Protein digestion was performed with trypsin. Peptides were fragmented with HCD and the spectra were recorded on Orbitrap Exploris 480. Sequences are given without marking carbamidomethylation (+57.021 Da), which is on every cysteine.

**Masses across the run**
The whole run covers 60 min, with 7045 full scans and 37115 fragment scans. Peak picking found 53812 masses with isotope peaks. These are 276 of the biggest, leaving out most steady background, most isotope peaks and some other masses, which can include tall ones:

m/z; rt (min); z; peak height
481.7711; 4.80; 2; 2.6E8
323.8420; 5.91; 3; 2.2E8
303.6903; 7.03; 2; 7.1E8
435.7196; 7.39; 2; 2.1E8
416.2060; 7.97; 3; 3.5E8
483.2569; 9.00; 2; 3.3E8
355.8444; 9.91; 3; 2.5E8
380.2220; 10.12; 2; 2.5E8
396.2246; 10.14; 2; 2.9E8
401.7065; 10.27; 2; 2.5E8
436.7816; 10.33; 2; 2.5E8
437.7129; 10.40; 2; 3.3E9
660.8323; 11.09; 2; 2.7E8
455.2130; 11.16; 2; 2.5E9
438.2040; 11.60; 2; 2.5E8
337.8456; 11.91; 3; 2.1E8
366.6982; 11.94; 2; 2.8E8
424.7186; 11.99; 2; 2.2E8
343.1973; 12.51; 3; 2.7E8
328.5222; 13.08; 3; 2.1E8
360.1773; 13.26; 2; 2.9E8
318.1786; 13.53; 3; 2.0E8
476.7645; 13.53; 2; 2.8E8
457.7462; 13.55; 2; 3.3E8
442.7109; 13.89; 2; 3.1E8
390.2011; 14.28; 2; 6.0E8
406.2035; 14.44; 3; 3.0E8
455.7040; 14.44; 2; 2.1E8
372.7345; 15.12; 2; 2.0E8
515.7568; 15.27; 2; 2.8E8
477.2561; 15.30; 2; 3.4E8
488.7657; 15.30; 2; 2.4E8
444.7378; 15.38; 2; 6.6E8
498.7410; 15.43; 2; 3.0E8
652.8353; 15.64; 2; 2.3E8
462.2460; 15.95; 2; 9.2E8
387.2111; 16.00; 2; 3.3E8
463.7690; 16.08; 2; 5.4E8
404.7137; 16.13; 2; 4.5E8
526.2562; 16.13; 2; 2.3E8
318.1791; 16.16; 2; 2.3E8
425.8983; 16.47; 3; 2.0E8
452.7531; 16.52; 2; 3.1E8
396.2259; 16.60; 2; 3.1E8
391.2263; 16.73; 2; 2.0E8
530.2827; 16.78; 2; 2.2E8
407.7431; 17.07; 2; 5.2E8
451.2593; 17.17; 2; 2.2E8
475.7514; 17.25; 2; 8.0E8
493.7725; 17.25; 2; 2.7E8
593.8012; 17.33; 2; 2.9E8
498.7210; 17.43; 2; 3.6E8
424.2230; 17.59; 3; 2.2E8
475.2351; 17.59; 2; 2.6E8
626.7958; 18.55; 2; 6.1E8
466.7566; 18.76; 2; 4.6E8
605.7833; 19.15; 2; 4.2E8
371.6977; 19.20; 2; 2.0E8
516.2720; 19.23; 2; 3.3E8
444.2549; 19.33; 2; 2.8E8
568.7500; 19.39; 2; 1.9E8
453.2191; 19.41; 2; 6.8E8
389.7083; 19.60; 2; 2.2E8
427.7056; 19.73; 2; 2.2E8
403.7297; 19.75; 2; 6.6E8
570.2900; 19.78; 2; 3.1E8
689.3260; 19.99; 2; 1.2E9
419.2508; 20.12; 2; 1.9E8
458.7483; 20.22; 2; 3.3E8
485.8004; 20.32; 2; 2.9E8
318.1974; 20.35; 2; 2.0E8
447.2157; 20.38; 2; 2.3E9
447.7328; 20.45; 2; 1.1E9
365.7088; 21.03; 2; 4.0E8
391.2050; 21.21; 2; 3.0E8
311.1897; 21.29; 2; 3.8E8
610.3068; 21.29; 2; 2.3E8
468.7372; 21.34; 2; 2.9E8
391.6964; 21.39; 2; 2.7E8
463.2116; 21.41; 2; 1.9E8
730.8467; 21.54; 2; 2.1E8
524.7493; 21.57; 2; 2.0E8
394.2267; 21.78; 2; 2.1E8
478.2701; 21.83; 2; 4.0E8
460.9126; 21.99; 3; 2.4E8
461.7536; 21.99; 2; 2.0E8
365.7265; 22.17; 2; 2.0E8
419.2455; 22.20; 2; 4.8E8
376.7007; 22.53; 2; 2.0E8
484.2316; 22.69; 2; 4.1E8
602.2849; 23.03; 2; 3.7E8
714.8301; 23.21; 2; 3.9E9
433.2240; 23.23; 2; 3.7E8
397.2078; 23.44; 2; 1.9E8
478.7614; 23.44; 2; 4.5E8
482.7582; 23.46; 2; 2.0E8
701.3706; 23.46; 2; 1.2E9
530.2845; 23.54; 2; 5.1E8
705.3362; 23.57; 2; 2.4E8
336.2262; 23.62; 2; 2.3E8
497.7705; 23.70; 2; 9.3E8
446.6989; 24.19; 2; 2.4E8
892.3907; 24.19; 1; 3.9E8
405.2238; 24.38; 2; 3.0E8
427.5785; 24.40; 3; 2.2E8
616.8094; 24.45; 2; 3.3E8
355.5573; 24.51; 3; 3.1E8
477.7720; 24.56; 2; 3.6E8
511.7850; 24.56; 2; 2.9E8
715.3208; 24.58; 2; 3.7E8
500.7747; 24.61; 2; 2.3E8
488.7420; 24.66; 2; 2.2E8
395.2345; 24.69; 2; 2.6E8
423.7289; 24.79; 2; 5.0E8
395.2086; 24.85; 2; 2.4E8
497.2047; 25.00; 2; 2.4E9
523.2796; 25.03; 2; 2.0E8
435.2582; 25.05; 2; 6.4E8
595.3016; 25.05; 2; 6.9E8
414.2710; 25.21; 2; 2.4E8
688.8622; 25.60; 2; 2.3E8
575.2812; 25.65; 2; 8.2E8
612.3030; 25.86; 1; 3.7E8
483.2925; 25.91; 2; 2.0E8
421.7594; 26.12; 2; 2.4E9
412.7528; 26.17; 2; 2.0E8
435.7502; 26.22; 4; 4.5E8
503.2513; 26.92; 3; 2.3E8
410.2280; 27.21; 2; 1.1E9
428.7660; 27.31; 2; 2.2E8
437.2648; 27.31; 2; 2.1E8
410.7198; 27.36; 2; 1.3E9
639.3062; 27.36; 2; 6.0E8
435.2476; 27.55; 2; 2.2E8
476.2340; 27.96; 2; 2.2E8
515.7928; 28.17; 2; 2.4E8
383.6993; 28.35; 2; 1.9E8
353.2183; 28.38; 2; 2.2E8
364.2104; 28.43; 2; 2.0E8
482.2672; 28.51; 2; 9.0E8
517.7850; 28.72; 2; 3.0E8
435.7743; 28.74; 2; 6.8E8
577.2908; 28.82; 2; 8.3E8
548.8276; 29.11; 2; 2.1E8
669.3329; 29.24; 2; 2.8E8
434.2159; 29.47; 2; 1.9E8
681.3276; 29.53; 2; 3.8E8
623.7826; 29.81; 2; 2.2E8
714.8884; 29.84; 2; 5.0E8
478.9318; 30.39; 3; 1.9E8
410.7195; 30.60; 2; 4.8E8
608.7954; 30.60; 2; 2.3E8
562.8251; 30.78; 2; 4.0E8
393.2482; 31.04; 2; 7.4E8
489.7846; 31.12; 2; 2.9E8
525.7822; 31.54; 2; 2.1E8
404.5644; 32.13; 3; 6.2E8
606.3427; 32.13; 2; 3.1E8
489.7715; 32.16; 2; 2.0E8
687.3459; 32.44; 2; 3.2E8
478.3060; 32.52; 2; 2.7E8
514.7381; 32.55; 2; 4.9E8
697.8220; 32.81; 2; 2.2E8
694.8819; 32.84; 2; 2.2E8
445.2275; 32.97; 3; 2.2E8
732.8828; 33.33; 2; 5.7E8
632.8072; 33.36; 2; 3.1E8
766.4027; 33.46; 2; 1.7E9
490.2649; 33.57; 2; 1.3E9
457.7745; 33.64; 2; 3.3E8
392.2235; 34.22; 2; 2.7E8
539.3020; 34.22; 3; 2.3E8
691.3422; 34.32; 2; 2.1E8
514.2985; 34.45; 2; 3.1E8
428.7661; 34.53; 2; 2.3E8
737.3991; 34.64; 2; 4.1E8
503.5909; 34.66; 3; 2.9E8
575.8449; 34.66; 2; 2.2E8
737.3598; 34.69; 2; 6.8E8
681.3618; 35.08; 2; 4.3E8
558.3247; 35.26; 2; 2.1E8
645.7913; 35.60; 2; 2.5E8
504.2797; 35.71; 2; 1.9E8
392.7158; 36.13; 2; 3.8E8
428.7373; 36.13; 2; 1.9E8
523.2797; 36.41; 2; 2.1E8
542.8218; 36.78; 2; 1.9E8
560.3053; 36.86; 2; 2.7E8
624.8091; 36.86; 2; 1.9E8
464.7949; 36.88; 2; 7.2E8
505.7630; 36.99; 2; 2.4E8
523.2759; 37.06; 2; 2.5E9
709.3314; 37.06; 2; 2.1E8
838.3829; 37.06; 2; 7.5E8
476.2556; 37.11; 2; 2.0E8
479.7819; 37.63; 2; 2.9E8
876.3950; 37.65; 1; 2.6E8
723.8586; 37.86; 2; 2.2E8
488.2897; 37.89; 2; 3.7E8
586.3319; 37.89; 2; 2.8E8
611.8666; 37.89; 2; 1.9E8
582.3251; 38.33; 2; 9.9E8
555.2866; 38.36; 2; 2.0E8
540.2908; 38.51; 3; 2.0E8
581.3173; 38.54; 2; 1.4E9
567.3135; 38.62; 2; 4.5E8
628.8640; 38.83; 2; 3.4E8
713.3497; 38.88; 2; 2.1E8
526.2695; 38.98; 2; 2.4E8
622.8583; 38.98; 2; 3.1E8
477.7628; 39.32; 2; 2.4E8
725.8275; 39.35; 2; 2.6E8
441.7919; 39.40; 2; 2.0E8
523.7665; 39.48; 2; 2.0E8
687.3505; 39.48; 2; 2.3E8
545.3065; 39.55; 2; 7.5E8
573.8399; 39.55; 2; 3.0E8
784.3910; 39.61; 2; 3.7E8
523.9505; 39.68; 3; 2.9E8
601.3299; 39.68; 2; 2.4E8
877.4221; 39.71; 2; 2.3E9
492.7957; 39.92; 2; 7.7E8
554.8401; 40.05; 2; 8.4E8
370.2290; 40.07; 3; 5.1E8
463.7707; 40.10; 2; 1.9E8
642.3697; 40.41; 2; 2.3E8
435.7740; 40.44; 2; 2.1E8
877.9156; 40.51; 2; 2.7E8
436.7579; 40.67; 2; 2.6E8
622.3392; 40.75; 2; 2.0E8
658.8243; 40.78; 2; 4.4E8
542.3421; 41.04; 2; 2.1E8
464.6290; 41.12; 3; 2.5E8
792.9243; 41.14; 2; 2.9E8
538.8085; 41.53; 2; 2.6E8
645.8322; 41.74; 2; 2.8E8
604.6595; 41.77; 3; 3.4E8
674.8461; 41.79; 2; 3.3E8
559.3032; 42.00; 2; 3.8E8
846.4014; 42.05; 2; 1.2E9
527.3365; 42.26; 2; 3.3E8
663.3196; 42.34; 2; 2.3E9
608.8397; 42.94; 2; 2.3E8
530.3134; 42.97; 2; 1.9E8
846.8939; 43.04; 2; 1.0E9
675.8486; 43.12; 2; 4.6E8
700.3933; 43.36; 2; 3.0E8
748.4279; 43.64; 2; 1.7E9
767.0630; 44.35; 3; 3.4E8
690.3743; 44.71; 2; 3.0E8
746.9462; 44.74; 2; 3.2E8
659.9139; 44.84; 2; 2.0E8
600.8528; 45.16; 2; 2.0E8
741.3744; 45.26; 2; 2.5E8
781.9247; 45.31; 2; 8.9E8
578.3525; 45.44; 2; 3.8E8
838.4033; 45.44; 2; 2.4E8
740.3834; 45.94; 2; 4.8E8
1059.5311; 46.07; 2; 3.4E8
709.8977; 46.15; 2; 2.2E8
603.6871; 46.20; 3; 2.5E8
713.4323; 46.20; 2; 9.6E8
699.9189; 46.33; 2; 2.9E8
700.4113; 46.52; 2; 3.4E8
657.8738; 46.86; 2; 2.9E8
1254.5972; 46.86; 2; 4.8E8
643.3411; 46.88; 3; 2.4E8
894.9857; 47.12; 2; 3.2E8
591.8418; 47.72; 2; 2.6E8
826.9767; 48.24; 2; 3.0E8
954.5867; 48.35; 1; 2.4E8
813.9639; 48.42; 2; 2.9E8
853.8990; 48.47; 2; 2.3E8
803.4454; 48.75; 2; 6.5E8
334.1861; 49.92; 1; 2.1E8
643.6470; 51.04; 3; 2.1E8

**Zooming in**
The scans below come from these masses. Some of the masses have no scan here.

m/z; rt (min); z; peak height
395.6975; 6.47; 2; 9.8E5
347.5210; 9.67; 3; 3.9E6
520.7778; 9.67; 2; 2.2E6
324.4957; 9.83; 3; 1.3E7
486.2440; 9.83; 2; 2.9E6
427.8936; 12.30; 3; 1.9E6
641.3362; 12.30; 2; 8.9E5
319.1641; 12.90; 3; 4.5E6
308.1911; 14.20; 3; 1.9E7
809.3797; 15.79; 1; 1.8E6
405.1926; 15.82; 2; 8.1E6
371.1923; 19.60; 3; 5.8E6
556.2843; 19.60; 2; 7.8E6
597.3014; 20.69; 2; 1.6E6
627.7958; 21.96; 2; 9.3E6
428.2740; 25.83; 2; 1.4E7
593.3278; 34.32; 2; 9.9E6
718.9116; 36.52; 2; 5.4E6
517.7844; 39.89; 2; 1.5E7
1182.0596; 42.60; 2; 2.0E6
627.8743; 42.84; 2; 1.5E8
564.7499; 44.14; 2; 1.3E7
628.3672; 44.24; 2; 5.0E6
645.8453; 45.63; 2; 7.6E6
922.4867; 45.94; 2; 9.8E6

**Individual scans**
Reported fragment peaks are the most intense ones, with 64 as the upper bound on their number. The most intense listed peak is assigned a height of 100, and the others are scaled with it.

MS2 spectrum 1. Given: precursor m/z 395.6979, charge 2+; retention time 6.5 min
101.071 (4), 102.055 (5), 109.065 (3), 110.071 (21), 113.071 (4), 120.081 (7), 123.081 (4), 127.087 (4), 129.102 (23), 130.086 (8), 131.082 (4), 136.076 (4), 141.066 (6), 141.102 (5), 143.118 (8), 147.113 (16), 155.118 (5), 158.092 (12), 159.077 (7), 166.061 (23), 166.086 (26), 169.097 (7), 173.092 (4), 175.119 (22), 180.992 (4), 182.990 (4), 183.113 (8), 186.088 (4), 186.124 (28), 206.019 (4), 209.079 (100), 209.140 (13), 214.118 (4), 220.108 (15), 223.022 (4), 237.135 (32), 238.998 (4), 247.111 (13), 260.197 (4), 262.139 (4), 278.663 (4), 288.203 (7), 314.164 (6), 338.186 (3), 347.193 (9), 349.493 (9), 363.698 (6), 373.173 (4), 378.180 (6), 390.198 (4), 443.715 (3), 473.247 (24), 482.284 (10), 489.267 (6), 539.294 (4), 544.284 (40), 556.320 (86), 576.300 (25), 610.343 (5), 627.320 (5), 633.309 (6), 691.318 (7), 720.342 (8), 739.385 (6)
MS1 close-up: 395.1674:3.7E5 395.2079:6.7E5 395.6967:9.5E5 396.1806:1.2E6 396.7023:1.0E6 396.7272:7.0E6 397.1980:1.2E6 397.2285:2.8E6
Matched peaks:
158.09 y(1)-NH3
175.12 y(1)
183.11 b(2)-CH4SO
247.11 b(2)
363.70 precursor-CH4SO++
473.25 y(4)
544.28 y(5)
627.32 y(6)-CH4SO
691.32 y(6)
Proposed sequence: VM[+15.9949]APSNR
Match confidence: confident, 98%

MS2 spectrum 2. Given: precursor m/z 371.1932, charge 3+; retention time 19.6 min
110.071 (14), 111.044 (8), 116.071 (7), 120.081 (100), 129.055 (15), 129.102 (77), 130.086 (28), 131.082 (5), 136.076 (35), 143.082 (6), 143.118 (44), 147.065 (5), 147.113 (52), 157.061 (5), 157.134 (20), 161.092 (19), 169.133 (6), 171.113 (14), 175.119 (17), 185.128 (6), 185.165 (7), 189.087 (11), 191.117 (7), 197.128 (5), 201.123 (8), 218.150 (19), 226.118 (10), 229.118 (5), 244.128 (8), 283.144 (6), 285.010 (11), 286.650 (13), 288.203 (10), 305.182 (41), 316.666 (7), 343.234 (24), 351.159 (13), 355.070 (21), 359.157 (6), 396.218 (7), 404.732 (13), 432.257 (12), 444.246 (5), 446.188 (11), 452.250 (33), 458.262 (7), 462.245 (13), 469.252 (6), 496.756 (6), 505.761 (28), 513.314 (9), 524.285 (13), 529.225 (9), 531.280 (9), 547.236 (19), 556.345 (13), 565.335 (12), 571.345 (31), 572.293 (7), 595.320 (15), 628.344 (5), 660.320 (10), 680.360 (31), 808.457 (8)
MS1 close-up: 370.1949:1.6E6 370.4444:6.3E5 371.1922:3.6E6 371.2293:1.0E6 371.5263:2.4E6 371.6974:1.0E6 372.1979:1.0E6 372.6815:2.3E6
Matched peaks:
120.08 immonium F
129.10 y(1)-H2O
130.09 y(1)-NH3
147.11 y(1)
161.09 a(2)
189.09 b(2)
201.12 y(2)-NH3
218.15 y(2)
229.12 int(DI)
244.13 int(DK)
305.18 y(3)
359.16 int(DKD)
396.22 y(7)-NH3++
404.73 y(7)++
446.19 int(SDKD)
452.25 y(4)
462.25 y(8)++
496.76 y(9)-H2O++
505.76 y(9)++
529.23 b(5)-H2O
547.24 b(5)
565.34 y(5)
660.32 b(6)
680.36 y(6)
808.46 y(7)
Proposed sequence: TSDKDIFSAK
Match confidence: confident, 99%

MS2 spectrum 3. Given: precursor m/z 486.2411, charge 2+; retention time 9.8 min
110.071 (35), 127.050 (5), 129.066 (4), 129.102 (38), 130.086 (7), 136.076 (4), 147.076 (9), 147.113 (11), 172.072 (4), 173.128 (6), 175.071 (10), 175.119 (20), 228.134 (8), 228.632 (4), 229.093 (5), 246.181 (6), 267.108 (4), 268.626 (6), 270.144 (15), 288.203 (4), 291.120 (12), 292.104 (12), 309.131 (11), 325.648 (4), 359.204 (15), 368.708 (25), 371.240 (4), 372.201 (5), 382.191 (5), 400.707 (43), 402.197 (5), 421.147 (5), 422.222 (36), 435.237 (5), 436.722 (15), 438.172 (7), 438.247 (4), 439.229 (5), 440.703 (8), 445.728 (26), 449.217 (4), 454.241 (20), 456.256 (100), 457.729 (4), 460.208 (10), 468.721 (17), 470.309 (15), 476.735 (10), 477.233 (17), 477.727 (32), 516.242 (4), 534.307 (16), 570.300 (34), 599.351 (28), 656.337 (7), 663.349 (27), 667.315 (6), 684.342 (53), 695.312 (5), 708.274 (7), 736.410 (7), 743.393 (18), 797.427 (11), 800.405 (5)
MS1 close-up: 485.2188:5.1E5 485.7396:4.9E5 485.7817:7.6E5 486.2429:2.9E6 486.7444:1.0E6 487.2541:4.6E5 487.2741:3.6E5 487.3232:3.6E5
Matched peaks:
110.07 immonium H
172.07 b(2)
175.12 y(1)
288.20 y(2)
291.12 b(3)-H2O
292.10 b(3)-NH3
309.13 b(3)
368.71 y(6)-CH4SO++
371.24 y(3)-CH4SO
400.71 y(6)++
421.15 b(4)-NH3
435.24 y(3)
438.17 b(4)
449.22 y(7)-NH3++
454.24 precursor-CH4SO++
457.73 y(7)++
470.31 y(4)-CH4SO
477.23 precursor-H2O++
477.73 precursor-NH3++
534.31 y(4)
599.35 y(5)-CH4SO
663.35 y(5)
736.41 y(6)-CH4SO
800.41 y(6)
Proposed sequence: GNHEVM[+15.9949]IR
Match confidence: confident, 99%

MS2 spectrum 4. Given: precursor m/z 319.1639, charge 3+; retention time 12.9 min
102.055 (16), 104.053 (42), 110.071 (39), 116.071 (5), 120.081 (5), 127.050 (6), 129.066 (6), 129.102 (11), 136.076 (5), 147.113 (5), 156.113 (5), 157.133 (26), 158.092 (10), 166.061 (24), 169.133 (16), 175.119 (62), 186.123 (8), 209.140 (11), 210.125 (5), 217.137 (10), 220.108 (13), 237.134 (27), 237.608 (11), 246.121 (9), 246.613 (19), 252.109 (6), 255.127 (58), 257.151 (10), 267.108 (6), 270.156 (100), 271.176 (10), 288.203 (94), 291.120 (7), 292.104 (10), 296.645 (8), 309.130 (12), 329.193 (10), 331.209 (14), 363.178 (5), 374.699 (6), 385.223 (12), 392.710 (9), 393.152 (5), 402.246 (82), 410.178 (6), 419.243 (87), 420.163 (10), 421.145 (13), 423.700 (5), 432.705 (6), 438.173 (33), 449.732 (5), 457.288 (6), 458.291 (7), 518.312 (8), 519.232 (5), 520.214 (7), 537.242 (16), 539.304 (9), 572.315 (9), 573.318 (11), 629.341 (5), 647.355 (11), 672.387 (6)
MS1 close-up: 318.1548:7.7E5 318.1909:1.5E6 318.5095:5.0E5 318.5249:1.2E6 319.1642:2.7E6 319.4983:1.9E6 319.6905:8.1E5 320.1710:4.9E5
Relative to scan 3, this peptide measures about 16.00 Da lighter. Shared peaks include that scan's b(3), b(4), y(1) and y(2). Moved by the same mass, divided by the ion's charge: that scan's y(3) to 419.24, y(4) to 518.31, y(5) to 647.36, y(6)++ to 392.71, y(7)++ to 449.73.
Matched peaks:
102.06 immonium E
104.05 immonium M
110.07 immonium H
158.09 y(1)-NH3
175.12 y(1)
210.13 y(3)++
252.11 int(NH)
267.11 int(HE)
271.18 y(2)-NH3
288.20 y(2)
291.12 b(3)-H2O
292.10 b(3)-NH3
309.13 b(3)
392.71 y(6)++
410.18 a(4)
419.24 y(3)
420.16 b(4)-H2O
421.15 b(4)-NH3
438.17 b(4)
449.73 y(7)++
518.31 y(4)
519.23 b(5)-H2O
520.21 b(5)-NH3
537.24 b(5)
629.34 y(5)-H2O
647.36 y(5)
Proposed sequence: GNHEVMIR
Match confidence: confident, 99%

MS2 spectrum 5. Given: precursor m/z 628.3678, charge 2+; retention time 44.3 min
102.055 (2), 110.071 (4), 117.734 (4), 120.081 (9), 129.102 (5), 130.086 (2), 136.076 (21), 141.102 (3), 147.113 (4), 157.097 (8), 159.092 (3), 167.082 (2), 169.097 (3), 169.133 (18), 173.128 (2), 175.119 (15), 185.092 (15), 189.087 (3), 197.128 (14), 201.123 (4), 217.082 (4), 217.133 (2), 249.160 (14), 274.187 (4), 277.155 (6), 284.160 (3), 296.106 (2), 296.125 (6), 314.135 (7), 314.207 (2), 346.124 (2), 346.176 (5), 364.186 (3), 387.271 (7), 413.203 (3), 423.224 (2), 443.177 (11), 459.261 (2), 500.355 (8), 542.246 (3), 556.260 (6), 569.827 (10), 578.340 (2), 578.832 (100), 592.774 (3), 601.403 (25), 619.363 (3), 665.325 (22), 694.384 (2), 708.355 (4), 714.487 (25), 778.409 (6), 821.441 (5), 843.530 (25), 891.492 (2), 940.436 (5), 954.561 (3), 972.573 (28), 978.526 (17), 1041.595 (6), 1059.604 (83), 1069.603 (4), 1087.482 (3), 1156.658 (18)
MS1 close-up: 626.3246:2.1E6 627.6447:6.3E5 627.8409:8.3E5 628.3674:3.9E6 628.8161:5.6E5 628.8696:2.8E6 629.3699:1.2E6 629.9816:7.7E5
Matched peaks:
102.06 immonium E
157.10 int(PS-CO)
167.08 int(PS-H2O)
169.13 a(2)
175.12 y(1)
185.09 int(PS)
189.09 int(SE-CO)
197.13 b(2)
217.08 int(SE)
274.19 y(2)
284.16 b(3)
296.13 int(PSE-H2O)
314.14 int(PSE)
346.12 int(SEQ[+0.9840])
387.27 y(3)
413.20 b(4)
443.18 int(PSEQ[+0.9840])
500.36 y(4)
542.25 b(5)
556.26 int(PSEQ[+0.9840]L)
569.83 y(10)-H2O++
578.83 y(10)++
601.40 y(5)
619.36 precursor-H2O++
714.49 y(6)
843.53 y(7)
954.56 y(8)-H2O
972.57 y(8)
1041.60 y(9)-H2O
1059.60 y(9)
1156.66 y(10)
Proposed sequence: VPSEQ[+0.9840]LTLLVR
Match confidence: confident, 99%

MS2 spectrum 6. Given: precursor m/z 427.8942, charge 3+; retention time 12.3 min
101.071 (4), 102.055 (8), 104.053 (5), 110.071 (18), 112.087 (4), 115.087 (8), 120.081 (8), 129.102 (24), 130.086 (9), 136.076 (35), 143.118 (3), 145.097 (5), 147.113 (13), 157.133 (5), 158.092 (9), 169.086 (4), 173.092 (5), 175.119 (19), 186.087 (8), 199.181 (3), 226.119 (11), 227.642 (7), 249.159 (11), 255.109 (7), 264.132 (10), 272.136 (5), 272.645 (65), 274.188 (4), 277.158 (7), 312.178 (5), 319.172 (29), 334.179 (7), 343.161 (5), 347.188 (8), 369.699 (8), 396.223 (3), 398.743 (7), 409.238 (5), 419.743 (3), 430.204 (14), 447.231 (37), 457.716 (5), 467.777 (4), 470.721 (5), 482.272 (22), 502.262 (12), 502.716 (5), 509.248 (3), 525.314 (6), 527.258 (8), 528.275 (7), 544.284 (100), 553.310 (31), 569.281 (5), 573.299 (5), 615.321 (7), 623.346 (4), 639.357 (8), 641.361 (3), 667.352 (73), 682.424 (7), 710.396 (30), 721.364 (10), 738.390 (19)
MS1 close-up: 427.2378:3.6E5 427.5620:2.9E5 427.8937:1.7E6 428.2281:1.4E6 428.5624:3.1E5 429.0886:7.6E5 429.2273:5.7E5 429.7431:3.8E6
Matched peaks:
101.07 immonium Q
112.09 immonium R-NH3
158.09 y(1)-NH3
175.12 y(1)
186.09 int(AN)
226.12 int(PQ)
255.11 b(2)-NH3
264.13 y(5)-NH3++
272.14 b(2)
272.65 y(5)++
277.16 b(5)++
319.17 y(3)
334.18 b(6)++
369.70 b(7)++
396.22 int(PLAN)
430.20 y(4)-NH3
447.23 y(4)
482.27 b(4)
525.31 a(5)
527.26 y(5)-NH3
544.28 y(5)
553.31 b(5)
615.32 y(6)
639.36 a(6)
667.35 b(6)
710.40 a(7)
721.36 b(7)-NH3
738.39 b(7)
Proposed sequence: DRPLANAPQGSR
Match confidence: confident, 99%

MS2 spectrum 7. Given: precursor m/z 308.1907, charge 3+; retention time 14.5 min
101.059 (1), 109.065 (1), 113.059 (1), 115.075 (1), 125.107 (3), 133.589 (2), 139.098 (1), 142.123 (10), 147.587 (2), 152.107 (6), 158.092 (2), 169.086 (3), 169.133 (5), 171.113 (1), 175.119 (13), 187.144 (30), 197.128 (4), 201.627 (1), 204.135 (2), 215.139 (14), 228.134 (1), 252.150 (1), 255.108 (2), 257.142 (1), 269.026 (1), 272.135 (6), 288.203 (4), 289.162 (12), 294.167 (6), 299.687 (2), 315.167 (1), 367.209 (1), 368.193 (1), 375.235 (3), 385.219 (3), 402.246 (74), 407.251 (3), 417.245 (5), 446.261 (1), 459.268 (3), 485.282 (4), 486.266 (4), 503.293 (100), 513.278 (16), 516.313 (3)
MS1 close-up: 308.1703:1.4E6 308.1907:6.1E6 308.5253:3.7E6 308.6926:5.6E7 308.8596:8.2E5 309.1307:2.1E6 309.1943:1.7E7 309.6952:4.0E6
Matched peaks:
147.59 b(2)++
158.09 y(1)-NH3
175.12 y(1)
288.20 y(2)
294.17 b(2)
407.25 b(3)
417.25 y(3)
516.31 y(4)
Proposed sequence: RHLVEIR
Match confidence: tentative, 45%
Also possible: RHLVELR [tentative, 45%]
I/L variants: identical fragment masses.

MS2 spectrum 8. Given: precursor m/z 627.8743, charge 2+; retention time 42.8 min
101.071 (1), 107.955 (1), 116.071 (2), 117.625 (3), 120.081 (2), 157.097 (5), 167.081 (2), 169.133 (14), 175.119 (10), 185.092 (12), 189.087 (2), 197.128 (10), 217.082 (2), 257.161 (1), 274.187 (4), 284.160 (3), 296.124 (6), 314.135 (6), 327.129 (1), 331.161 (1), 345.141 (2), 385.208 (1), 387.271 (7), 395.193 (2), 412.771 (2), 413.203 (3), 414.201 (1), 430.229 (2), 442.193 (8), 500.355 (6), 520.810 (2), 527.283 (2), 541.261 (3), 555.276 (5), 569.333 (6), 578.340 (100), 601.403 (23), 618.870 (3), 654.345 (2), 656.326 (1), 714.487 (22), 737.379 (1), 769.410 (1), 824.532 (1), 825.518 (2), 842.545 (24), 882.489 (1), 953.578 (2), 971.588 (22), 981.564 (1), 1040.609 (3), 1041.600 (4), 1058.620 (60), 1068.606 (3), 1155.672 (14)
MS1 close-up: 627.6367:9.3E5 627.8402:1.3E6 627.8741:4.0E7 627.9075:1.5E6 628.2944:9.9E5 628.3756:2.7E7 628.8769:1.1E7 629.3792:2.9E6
Against scan 5, this peptide measures about 0.99 Da lighter. The peaks in common include scan 5's b(3), b(4), y(1), y(2), y(3), y(4), y(5) and y(6). Shifted by that mass: that scan's b(5) to 541.26, y(7) to 842.55, y(8) to 971.59, y(9) to 1058.62, y(10) to 1155.67.
Matched peaks:
101.07 immonium Q
157.10 int(PS-CO)
167.08 int(PS-H2O)
169.13 a(2)
175.12 y(1)
185.09 int(PS)
189.09 int(SE-CO)
197.13 b(2)
217.08 int(SE)
257.16 y(2)-NH3
274.19 y(2)
284.16 b(3)
296.12 int(PSE-H2O)
314.14 int(PSE)
327.13 int(SEQ-H2O)
345.14 int(SEQ)
385.21 a(4)
387.27 y(3)
395.19 b(4)-H2O
412.77 y(7)-H2O++
413.20 b(4)
442.19 int(PSEQ)
500.36 y(4)
520.81 y(9)-H2O++
541.26 b(5)
555.28 int(PSEQL)
569.33 y(10)-H2O++
578.34 y(10)++
601.40 y(5)
618.87 precursor-H2O++
654.35 b(6)
656.33 int(PSEQLT)
714.49 y(6)
737.38 b(7)-H2O
824.53 y(7)-H2O
825.52 y(7)-NH3
842.55 y(7)
953.58 y(8)-H2O
971.59 y(8)
981.56 b(9)
1040.61 y(9)-H2O
1041.60 y(9)-NH3
1058.62 y(9)
1155.67 y(10)
Proposed sequence: VPSEQLTLLVR
Match confidence: confident, 99%

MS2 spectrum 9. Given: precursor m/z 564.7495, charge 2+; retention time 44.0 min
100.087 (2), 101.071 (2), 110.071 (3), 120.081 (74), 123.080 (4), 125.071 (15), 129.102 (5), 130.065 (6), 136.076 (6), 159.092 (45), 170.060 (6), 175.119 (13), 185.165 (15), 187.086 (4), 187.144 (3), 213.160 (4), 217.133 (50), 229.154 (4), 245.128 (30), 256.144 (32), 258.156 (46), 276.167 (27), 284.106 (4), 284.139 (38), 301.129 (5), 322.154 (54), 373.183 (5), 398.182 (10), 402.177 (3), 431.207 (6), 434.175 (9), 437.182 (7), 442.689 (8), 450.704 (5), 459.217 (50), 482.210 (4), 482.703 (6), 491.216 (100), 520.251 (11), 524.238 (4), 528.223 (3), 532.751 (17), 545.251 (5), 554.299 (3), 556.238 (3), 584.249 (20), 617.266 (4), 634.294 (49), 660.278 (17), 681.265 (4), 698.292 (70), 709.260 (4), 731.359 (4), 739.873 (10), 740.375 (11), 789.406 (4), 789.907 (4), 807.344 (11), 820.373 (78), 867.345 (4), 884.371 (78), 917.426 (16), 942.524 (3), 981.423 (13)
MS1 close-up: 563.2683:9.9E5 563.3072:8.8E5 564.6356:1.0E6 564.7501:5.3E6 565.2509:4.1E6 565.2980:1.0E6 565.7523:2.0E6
Matched peaks:
120.08 immonium F
159.09 immonium W
175.12 y(1)
217.13 a(2)
245.13 b(2)
256.14 int(PW-CO)
258.16 y(2)-CH4SO
284.14 int(PW)
301.13 int(WN)
322.15 y(2)
373.18 y(3)-CH4SO
398.18 int(PWN)
431.21 b(3)
434.18 y(6)-NH3++
437.18 y(3)
442.69 y(6)++
459.22 y(7)-CH4SO++
482.21 y(7)-H2O++
482.70 y(7)-NH3++
491.22 y(7)++
520.25 y(4)-CH4SO
528.22 b(4)-NH3
532.75 precursor-CH4SO++
545.25 b(4)
556.24 precursor-NH3++
584.25 y(4)
634.29 y(5)-CH4SO
660.28 int(PWNFD)
681.27 y(5)-NH3
698.29 y(5)
807.34 b(6)
820.37 y(6)-CH4SO
867.35 y(6)-NH3
884.37 y(6)
917.43 y(7)-CH4SO
981.42 y(7)
Proposed sequence: FPWNFDM[+15.9949]R
Match confidence: confident, 99%

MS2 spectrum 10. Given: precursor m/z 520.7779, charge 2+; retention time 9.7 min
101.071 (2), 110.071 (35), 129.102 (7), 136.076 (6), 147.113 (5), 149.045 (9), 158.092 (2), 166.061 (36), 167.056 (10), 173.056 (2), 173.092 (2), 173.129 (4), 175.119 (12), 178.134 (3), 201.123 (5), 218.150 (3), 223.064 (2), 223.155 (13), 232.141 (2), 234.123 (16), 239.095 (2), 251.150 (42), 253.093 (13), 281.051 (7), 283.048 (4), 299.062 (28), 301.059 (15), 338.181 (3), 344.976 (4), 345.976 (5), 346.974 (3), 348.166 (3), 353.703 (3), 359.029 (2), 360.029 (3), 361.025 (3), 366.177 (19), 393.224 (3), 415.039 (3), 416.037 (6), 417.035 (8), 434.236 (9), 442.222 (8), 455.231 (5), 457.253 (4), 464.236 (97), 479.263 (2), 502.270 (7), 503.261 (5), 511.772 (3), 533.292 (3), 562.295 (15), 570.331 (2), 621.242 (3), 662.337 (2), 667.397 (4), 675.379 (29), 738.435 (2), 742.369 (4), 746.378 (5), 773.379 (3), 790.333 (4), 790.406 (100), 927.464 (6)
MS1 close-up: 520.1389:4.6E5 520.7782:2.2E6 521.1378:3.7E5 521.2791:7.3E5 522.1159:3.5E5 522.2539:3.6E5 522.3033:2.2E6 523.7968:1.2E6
Matched peaks:
101.07 immonium Q
110.07 immonium H
158.09 y(1)-NH3
175.12 y(1)
223.16 a(2)
251.15 b(2)
253.09 int(HD)
338.18 a(3)
348.17 b(3)-H2O
366.18 b(3)
434.24 y(4)
455.23 y(8)-H2O++
464.24 y(8)++
479.26 b(4)
511.77 precursor-H2O++
562.30 y(5)
675.38 y(6)
773.38 y(7)-NH3
790.41 y(7)
927.46 y(8)
Proposed sequence: IHDIQGTTR
Match confidence: confident, 99%

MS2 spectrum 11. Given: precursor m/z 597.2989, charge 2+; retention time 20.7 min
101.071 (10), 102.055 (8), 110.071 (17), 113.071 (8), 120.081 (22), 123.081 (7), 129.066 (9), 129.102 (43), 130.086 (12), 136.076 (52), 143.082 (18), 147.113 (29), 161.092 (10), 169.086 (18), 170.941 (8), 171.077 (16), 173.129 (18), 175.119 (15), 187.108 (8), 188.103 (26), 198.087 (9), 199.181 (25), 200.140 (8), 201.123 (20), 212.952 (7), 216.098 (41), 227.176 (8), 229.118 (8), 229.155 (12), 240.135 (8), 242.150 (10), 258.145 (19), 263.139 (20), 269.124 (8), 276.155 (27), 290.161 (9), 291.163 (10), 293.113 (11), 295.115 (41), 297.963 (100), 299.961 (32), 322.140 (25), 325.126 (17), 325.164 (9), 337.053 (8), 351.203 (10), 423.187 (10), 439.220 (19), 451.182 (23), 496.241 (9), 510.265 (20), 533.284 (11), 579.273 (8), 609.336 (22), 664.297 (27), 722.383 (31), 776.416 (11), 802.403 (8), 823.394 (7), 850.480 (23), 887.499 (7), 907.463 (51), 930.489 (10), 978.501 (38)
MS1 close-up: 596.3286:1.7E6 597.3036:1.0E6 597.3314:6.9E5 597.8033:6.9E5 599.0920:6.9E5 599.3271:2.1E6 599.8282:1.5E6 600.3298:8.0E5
Matched peaks:
101.07 immonium Q
120.08 immonium F
129.10 y(1)-H2O
130.09 y(1)-NH3
147.11 y(1)
188.10 a(2)
198.09 b(2)-H2O
216.10 b(2)
269.12 b(3)-H2O
351.20 y(3)
722.38 y(7)
907.46 y(9)
978.50 y(10)
Proposed sequence: NTAGQGSNLGFK
Match confidence: fairly confident, 90%

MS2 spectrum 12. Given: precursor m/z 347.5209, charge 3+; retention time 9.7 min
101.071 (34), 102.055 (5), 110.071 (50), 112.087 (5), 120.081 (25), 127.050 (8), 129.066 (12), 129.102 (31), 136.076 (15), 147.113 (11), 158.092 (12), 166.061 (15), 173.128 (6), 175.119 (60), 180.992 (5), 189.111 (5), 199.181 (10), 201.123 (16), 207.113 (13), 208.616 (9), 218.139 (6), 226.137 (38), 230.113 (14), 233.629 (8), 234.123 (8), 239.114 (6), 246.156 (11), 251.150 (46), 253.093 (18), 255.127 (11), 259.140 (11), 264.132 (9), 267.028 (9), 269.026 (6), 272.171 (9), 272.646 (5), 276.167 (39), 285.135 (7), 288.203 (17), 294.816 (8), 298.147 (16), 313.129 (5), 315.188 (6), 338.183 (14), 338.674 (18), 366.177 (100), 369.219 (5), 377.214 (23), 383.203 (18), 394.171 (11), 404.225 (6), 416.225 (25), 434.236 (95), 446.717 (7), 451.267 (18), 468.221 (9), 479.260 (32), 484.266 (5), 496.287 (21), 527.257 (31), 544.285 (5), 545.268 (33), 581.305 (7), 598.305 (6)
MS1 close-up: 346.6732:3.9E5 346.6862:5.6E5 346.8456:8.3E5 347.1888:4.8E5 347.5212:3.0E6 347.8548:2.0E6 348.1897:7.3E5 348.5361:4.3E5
Same neutral mass as scan 10, in a different charge state and at about the same time. The peaks in common include scan 10's b(2), b(3), b(4), y(1) and y(4).
Matched peaks:
101.07 immonium Q
110.07 immonium H
112.09 immonium R-NH3
158.09 y(1)-NH3
175.12 y(1)
189.11 y(3)++
208.62 y(4)-H2O++
251.15 b(2)
253.09 int(HD)
259.14 y(2)-NH3
272.65 y(5)-H2O++
276.17 y(2)
338.18 a(3)
366.18 b(3)
377.21 y(3)
416.23 y(4)-H2O
434.24 y(4)
451.27 a(4)
479.26 b(4)
544.29 y(5)-H2O
545.27 y(5)-NH3
Proposed sequence: IHDIQGTTR
Match confidence: confident, 99%

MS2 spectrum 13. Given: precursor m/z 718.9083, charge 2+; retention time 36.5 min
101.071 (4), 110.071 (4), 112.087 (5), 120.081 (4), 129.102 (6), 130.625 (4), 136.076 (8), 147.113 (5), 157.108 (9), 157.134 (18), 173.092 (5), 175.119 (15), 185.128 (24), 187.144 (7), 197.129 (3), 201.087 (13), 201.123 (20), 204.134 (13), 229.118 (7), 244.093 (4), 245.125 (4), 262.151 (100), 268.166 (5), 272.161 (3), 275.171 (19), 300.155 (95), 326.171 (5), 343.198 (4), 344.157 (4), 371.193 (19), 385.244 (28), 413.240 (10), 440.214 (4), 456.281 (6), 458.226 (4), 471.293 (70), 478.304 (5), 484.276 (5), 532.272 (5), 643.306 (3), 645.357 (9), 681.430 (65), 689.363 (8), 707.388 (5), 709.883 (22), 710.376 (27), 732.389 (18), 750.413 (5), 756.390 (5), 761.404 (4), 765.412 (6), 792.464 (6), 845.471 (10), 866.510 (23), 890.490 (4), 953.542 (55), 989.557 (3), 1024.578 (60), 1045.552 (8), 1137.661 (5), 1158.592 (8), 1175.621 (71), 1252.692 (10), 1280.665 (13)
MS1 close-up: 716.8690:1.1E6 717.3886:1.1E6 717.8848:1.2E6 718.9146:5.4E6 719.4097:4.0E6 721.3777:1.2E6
Matched peaks:
101.07 immonium Q
129.10 y(1)-H2O
147.11 y(1)
157.13 a(2)
185.13 b(2)
197.13 int(PV)
201.12 int(DI-CO)
204.13 y(2)
229.12 int(DI)
268.17 int(PVA)
272.16 a(3)
275.17 y(3)
300.16 b(3)
344.16 int(ASGQ)
371.19 int(ADIA)
385.24 a(4)
413.24 b(4)
456.28 a(5)
471.29 y(5)
478.30 int(PLPVA)
484.28 b(5)
681.43 y(7)
756.39 b(8)
792.46 y(8)-NH3
866.51 y(9)
953.54 y(10)
1024.58 y(11)
1137.66 y(12)
1252.69 y(13)
Proposed sequence: LADIASGQPLPVAGK
Match confidence: confident, 99%
Probably co-isolated: RPFYQVVVADSR (2+), giving y(1) 175.12, y(2) 262.15, b(7) 890.49, b(8) 989.56, b(10) 1175.62, y(11) 1280.67

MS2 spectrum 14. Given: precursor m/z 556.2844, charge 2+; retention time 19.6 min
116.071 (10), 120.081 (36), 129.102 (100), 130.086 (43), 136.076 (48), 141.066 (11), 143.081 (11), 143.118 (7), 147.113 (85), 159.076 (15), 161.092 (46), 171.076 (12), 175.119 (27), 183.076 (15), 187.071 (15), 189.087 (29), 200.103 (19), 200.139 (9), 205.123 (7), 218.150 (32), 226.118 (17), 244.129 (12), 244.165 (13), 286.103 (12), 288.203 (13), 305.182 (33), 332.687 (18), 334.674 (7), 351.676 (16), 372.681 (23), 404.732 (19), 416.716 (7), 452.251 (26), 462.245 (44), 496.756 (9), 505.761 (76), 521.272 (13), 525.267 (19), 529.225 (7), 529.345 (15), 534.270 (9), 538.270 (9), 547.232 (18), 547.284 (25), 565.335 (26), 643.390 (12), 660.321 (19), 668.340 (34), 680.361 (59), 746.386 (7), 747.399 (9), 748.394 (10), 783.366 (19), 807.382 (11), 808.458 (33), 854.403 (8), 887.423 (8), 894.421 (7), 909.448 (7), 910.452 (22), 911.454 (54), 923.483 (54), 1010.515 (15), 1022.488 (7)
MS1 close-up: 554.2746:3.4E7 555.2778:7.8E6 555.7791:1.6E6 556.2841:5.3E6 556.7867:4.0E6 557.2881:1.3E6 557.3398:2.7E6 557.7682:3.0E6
Same neutral mass as scan 2, at another charge and at about the same time. Recurring here: scan 2's y(3), y(4), y(5), y(6), y(7), y(7)++, y(8)++ and y(9)++.
Matched peaks:
120.08 immonium F
129.10 y(1)-H2O
130.09 y(1)-NH3
141.07 int(SA-H2O)
147.11 y(1)
159.08 int(SA)
161.09 a(2)
171.08 b(2)-H2O
189.09 b(2)
200.14 y(2)-H2O
218.15 y(2)
244.13 int(DK)
286.10 b(3)-H2O
305.18 y(3)
404.73 y(7)++
452.25 y(4)
462.25 y(8)++
496.76 y(9)-H2O++
505.76 y(9)++
529.23 b(5)-H2O
547.23 b(5)
547.28 precursor-H2O++
565.34 y(5)
660.32 b(6)
680.36 y(6)
807.38 b(7)
808.46 y(7)
894.42 b(8)
923.48 y(8)
1010.52 y(9)
Proposed sequence: TSDKDIFSAK
Match confidence: confident, 99%

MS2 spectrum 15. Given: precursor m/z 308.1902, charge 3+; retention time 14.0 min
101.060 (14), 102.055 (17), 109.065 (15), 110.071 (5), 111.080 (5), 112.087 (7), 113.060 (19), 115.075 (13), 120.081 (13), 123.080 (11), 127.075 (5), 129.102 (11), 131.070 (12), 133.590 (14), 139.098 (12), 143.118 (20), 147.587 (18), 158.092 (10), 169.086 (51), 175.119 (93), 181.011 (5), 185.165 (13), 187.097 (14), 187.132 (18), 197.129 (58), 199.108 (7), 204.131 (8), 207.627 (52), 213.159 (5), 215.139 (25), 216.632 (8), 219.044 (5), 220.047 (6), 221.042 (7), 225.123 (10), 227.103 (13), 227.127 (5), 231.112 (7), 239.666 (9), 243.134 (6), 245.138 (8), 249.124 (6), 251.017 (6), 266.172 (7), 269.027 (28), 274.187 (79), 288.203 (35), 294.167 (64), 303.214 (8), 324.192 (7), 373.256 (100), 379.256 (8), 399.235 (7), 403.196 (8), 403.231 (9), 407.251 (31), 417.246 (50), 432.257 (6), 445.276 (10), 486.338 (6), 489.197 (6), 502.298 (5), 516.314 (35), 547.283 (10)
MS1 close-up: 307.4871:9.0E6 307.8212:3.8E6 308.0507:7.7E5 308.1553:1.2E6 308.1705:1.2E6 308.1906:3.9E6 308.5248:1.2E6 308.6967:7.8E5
Matched peaks:
102.06 immonium E
110.07 immonium H
112.09 immonium R-NH3
147.59 b(2)++
158.09 y(1)-NH3
175.12 y(1)
204.13 b(3)++
266.17 a(2)
288.20 y(2)
294.17 b(2)
379.26 a(3)
399.24 y(3)-H2O
407.25 b(3)
417.25 y(3)
516.31 y(4)
Proposed sequence: RHLVEIR
Match confidence: tentative, 50%
Also possible: RHLVELR [tentative, 50%]
I/L variants: identical fragment masses.

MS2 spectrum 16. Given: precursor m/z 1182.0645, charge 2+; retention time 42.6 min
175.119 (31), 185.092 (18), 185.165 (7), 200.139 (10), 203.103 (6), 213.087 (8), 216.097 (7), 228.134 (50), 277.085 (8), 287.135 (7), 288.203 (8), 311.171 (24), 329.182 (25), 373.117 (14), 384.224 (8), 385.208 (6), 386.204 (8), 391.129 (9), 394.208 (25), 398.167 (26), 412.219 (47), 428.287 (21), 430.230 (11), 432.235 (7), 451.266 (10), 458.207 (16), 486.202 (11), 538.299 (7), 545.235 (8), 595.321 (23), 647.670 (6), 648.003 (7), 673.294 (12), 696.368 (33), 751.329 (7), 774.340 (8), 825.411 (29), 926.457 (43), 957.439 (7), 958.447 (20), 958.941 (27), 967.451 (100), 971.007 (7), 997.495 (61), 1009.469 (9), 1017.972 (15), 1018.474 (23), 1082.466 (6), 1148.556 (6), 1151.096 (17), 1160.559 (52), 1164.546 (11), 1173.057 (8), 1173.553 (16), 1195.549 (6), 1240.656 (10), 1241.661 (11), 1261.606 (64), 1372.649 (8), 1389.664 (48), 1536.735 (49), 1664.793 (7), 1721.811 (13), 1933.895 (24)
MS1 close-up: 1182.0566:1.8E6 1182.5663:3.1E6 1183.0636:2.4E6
Matched peaks:
175.12 y(1)
185.09 int(PD-CO)
200.14 a(2)
203.10 int(TT)
213.09 int(PD)
216.10 int(NT)
228.13 b(2)
288.20 y(2)
311.17 b(3)-H2O
329.18 b(3)
398.17 int(PDGQ)
412.22 b(4)-H2O
430.23 b(4)
451.27 y(3)
538.30 y(4)
545.24 int(PDGQF)
595.32 y(5)
673.29 int(PDGQFQ)
696.37 y(6)
825.41 y(7)
926.46 y(8)
957.44 b(9)-NH3
958.45 y(17)-H2O++
958.94 y(17)-NH3++
967.45 y(17)++
997.50 y(9)
1009.47 y(18)-NH3++
1017.97 y(18)++
1018.47 y(18)++ isotope
1160.56 y(10)
1173.06 precursor-H2O++
1173.55 precursor-NH3++
1261.61 y(11)
1372.65 y(12)-NH3
1389.66 y(12)
1536.74 y(13)
1664.79 y(14)
1721.81 y(15)
1933.90 y(17)
Proposed sequence: LNTTPDGQFQTYATETGSYIR
Match confidence: confident, 99%

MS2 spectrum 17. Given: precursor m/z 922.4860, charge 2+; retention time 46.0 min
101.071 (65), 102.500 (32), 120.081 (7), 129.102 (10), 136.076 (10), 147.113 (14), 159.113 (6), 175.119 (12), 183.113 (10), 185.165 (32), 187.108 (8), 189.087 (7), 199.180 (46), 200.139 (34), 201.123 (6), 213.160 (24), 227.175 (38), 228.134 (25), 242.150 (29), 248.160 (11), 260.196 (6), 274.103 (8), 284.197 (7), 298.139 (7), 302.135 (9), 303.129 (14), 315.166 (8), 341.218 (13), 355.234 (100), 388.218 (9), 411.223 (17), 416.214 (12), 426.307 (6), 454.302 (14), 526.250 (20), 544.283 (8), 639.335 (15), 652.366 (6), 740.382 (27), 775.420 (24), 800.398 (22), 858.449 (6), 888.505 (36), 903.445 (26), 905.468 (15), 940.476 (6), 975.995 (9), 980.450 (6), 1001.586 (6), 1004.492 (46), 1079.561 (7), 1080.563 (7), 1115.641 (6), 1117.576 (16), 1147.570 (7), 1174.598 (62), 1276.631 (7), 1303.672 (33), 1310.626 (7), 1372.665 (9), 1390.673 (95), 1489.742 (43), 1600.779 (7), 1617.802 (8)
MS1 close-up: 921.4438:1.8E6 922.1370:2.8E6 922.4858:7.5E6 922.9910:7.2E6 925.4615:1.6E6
Matched peaks:
101.07 immonium Q
129.10 y(1)-H2O
136.08 immonium Y
147.11 y(1)
159.11 int(VS-CO)
187.11 int(VS)
199.18 a(2)
200.14 int(QV-CO)
227.18 b(2)
228.13 int(QV)
242.15 int(LQ)
248.16 y(2)
274.10 int(SEG)
315.17 int(QVS)
341.22 int(LQV)
355.23 b(3)
411.22 y(3)
426.31 a(4)
454.30 b(4)
526.25 y(4)
639.34 y(5)
652.37 b(6)-H2O
740.38 y(6)
800.40 y(14)-H2O++
903.45 y(7)
1004.49 y(8)
1117.58 y(9)
1174.60 y(10)
1372.67 y(12)-H2O
1390.67 y(12)
1489.74 y(13)
1600.78 y(14)-NH3
1617.80 y(14)
Proposed sequence: ILQVSEGLTYTLDYTK
Match confidence: confident, 99%

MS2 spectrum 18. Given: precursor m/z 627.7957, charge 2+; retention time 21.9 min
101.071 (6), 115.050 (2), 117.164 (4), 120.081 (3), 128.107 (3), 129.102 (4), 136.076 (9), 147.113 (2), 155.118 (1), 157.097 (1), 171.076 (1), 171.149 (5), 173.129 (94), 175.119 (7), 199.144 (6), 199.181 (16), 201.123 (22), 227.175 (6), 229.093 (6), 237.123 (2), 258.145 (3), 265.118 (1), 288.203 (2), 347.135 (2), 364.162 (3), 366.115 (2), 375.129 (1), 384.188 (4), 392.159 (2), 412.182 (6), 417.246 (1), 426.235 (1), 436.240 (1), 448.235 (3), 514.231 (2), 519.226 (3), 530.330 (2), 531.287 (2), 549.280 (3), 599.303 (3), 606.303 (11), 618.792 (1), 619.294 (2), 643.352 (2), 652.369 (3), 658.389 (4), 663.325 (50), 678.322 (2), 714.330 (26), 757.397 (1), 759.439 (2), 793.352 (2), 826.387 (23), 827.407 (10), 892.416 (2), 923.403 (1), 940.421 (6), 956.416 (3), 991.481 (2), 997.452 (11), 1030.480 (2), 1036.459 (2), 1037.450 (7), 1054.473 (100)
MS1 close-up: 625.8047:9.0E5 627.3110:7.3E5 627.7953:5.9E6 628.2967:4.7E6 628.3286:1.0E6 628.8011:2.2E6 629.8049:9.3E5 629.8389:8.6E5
Matched peaks:
115.05 int(GG)
129.10 int(VG-CO)
136.08 immonium Y
157.10 int(VG)
173.13 a(2)
175.12 y(1)
201.12 b(2)
229.09 int(GGN)
258.15 b(3)
288.20 y(2)
392.16 int(GGNY)
412.18 b(5)-NH3
448.24 y(3)
519.23 y(10)-NH3++
549.28 y(4)
606.30 y(5)
618.79 precursor-H2O++
663.33 y(6)
826.39 y(7)
923.40 y(8)-NH3
997.45 y(9)
1036.46 y(10)-H2O
1037.45 y(10)-NH3
1054.47 y(10)
Proposed sequence: TVGGNYGGTCLR
Match confidence: confident, 99%

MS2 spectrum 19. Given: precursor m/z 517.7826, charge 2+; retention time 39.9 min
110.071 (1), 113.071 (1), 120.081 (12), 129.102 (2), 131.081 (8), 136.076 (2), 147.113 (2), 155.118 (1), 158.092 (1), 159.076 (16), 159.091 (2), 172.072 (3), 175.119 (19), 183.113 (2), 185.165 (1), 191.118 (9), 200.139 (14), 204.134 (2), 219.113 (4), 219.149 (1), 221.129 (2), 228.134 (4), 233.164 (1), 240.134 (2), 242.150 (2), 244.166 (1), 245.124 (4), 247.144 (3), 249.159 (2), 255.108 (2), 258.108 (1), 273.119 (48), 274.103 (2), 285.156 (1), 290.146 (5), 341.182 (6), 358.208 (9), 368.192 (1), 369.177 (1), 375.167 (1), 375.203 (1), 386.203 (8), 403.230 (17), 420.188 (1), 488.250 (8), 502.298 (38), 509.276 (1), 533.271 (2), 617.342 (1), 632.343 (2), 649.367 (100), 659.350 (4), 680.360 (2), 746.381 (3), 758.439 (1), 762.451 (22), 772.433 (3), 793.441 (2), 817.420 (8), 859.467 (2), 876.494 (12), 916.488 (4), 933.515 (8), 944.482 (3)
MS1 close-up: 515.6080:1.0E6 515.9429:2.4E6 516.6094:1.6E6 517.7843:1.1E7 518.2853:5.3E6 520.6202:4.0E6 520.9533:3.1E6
Matched peaks:
120.08 immonium F
131.08 a(2)
158.09 y(1)-NH3
159.08 b(2)
172.07 int(GN)
175.12 y(1)
200.14 int(NI-CO)
219.15 int(FV-CO)
228.13 int(NI)
245.12 a(3)
247.14 int(FV)
255.11 b(3)-H2O
273.12 b(3)
285.16 int(GNI)
290.15 y(2)
358.21 a(4)
368.19 b(4)-H2O
369.18 b(4)-NH3
375.20 int(NIF)
386.20 b(4)
403.23 y(3)
502.30 y(4)
509.28 precursor-NH3++
533.27 b(5)
632.34 b(6)
649.37 y(5)
762.45 y(6)
859.47 y(7)-NH3
876.49 y(7)
916.49 y(8)-NH3
933.52 y(8)
Proposed sequence: TGNIFVLDR
Match confidence: confident, 99%

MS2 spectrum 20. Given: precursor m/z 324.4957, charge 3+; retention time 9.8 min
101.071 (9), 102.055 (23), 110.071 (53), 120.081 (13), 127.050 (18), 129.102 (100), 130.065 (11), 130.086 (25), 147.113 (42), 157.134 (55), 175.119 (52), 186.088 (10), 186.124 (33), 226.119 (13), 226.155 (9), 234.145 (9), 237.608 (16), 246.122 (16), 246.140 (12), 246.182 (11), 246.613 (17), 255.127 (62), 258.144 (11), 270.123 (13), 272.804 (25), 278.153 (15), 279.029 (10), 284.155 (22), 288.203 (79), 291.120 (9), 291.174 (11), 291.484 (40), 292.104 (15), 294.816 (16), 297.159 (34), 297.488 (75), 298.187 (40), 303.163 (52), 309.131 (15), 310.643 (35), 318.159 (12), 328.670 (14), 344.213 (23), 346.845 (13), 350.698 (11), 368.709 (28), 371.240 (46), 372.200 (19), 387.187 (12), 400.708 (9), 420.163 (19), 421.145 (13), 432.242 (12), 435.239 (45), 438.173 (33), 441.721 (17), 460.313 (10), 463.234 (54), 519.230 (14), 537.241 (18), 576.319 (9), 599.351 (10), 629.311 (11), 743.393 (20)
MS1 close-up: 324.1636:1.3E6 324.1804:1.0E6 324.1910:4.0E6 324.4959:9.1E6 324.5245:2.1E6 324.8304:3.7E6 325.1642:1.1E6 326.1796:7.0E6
The same neutral mass as scan 3, at another charge and at about the same time. The peaks in common include that scan's b(3), b(4), y(1), y(2), y(3) and y(6)++.
Matched peaks:
102.06 immonium E
110.07 immonium H
175.12 y(1)
288.20 y(2)
291.12 b(3)-H2O
292.10 b(3)-NH3
303.16 precursor-CH4SO+++
309.13 b(3)
368.71 y(6)-CH4SO++
371.24 y(3)-CH4SO
400.71 y(6)++
420.16 b(4)-H2O
421.15 b(4)-NH3
435.24 y(3)
438.17 b(4)
519.23 b(5)-H2O
537.24 b(5)
599.35 y(5)-CH4SO
Proposed sequence: GNHEVM[+15.9949]IR
Match confidence: confident, 99%

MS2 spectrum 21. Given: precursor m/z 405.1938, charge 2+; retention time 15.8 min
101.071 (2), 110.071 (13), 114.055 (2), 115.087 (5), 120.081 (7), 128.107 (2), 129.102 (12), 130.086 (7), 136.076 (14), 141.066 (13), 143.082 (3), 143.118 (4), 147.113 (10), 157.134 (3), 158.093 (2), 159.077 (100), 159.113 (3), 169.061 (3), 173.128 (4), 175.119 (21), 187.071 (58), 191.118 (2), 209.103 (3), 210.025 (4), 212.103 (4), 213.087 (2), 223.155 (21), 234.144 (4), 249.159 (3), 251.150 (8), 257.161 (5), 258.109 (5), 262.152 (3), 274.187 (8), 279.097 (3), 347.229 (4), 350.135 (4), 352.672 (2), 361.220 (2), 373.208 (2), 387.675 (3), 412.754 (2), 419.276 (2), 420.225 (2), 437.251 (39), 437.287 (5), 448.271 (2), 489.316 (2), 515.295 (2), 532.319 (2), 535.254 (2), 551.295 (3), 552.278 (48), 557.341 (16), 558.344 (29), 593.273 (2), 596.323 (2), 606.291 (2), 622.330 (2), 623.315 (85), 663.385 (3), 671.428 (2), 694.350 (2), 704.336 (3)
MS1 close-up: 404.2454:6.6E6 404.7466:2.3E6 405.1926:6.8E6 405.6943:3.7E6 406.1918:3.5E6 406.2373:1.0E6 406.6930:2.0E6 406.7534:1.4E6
Matched peaks:
115.09 int(AA-CO)
136.08 immonium Y
143.08 int(AA)
158.09 y(1)-NH3
159.08 a(2)
169.06 b(2)-H2O
175.12 y(1)
187.07 b(2)
257.16 y(2)-NH3
258.11 b(3)
274.19 y(2)
279.10 int(DY)
350.14 int(ADY)
420.23 y(3)-NH3
437.25 y(3)
535.25 y(4)-NH3
552.28 y(4)
606.29 y(5)-NH3
623.32 y(5)
694.35 y(6)
Proposed sequence: DAADYVR
Match confidence: confident, 99%

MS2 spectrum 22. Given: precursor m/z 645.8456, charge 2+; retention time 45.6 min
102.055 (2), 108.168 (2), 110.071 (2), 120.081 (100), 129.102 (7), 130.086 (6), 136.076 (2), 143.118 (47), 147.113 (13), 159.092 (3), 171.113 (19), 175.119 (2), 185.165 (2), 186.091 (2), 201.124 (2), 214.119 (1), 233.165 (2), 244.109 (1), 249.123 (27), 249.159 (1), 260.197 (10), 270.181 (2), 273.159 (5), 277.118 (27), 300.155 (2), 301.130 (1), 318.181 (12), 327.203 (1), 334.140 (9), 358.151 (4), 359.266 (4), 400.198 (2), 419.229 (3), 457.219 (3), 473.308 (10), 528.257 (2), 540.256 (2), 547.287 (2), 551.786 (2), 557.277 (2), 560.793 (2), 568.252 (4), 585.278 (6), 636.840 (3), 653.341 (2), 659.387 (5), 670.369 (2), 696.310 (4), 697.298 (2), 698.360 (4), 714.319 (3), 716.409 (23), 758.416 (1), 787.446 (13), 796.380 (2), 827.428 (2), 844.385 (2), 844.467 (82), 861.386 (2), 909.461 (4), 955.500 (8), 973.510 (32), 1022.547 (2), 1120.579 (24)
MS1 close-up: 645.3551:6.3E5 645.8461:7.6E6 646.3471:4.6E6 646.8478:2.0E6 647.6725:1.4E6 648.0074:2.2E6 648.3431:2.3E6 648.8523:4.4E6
Matched peaks:
102.06 immonium E
120.08 immonium F
129.10 y(1)-H2O
130.09 y(1)-NH3
143.12 a(2)
147.11 y(1)
159.09 immonium W
171.11 b(2)
214.12 int(NV)
244.11 int(GW)
249.12 int(FE-CO)
260.20 y(2)
277.12 int(FE)
301.13 int(WN)
318.18 b(3)
327.20 int(NVI)
334.14 int(FEG)
358.15 int(GWN)
359.27 y(3)
400.20 int(WNV)
457.22 int(GWNV)
473.31 y(4)
551.79 y(10)-H2O++
557.28 b(6)-H2O
560.79 y(10)++
636.84 precursor-H2O++
659.39 y(5)
716.41 y(6)
787.45 y(7)
844.47 y(8)
955.50 y(9)-H2O
973.51 y(9)
1120.58 y(10)
Proposed sequence: GIFEGAGWNVIK
Match confidence: confident, 99%

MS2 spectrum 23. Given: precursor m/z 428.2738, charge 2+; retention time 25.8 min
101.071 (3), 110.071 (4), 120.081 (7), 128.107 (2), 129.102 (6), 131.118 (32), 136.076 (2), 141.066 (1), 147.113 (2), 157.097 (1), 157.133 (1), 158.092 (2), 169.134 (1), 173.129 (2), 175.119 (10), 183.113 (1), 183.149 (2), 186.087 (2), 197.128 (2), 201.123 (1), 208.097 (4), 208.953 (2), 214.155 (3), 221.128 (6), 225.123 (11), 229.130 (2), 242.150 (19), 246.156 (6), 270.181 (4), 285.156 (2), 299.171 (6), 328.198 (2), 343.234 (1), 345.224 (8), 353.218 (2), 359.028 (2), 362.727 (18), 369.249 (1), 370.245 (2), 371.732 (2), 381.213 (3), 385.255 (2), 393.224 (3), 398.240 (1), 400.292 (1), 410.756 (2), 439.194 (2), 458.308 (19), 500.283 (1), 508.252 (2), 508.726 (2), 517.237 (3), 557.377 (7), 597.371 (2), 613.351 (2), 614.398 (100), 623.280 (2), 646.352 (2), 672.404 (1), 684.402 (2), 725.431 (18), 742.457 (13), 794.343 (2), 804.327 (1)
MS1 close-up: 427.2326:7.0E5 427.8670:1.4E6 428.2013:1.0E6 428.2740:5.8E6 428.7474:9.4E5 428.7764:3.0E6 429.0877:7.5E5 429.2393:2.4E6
Matched peaks:
101.07 immonium Q
129.10 int(GV-CO)
157.10 int(GV)
158.09 y(1)-NH3
175.12 y(1)
186.09 int(QG)
214.16 a(2)
225.12 b(2)-NH3
229.13 y(2)-NH3
242.15 b(2)
246.16 y(2)
270.18 int(GVL)
285.16 int(QGV)
299.17 b(3)
328.20 y(3)-NH3
345.22 y(3)
369.25 int(GVLV)
370.25 a(4)
371.73 y(7)++
381.21 b(4)-NH3
398.24 b(4)
458.31 y(4)
557.38 y(5)
597.37 y(6)-NH3
614.40 y(6)
725.43 y(7)-NH3
742.46 y(7)
Proposed sequence: IQGVLVAR
Match confidence: confident, 98%

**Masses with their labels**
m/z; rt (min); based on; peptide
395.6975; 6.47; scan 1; VM[+15.9949]APSNR
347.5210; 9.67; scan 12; IHDIQGTTR
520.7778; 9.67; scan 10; IHDIQGTTR
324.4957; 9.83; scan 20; GNHEVM[+15.9949]IR
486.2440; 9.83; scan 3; GNHEVM[+15.9949]IR
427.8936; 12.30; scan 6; DRPLANAPQGSR
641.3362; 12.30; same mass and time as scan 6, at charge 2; DRPLANAPQGSR
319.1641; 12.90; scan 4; GNHEVMIR
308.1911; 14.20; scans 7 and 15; RHLVEIR (I or L uncertain)
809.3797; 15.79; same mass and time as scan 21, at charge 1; DAADYVR
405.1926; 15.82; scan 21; DAADYVR
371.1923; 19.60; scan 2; TSDKDIFSAK
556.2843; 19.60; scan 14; TSDKDIFSAK
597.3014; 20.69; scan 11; NTAGQGSNLGFK
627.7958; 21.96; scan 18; TVGGNYGGTCLR
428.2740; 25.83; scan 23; IQGVLVAR
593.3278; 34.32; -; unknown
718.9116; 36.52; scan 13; LADIASGQPLPVAGK
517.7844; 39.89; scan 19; TGNIFVLDR
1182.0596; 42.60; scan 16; LNTTPDGQFQTYATETGSYIR
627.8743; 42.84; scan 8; VPSEQLTLLVR
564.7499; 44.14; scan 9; FPWNFDM[+15.9949]R
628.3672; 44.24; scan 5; VPSEQ[+0.9840]LTLLVR
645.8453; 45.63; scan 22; GIFEGAGWNVIK
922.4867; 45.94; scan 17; ILQVSEGLTYTLDYTK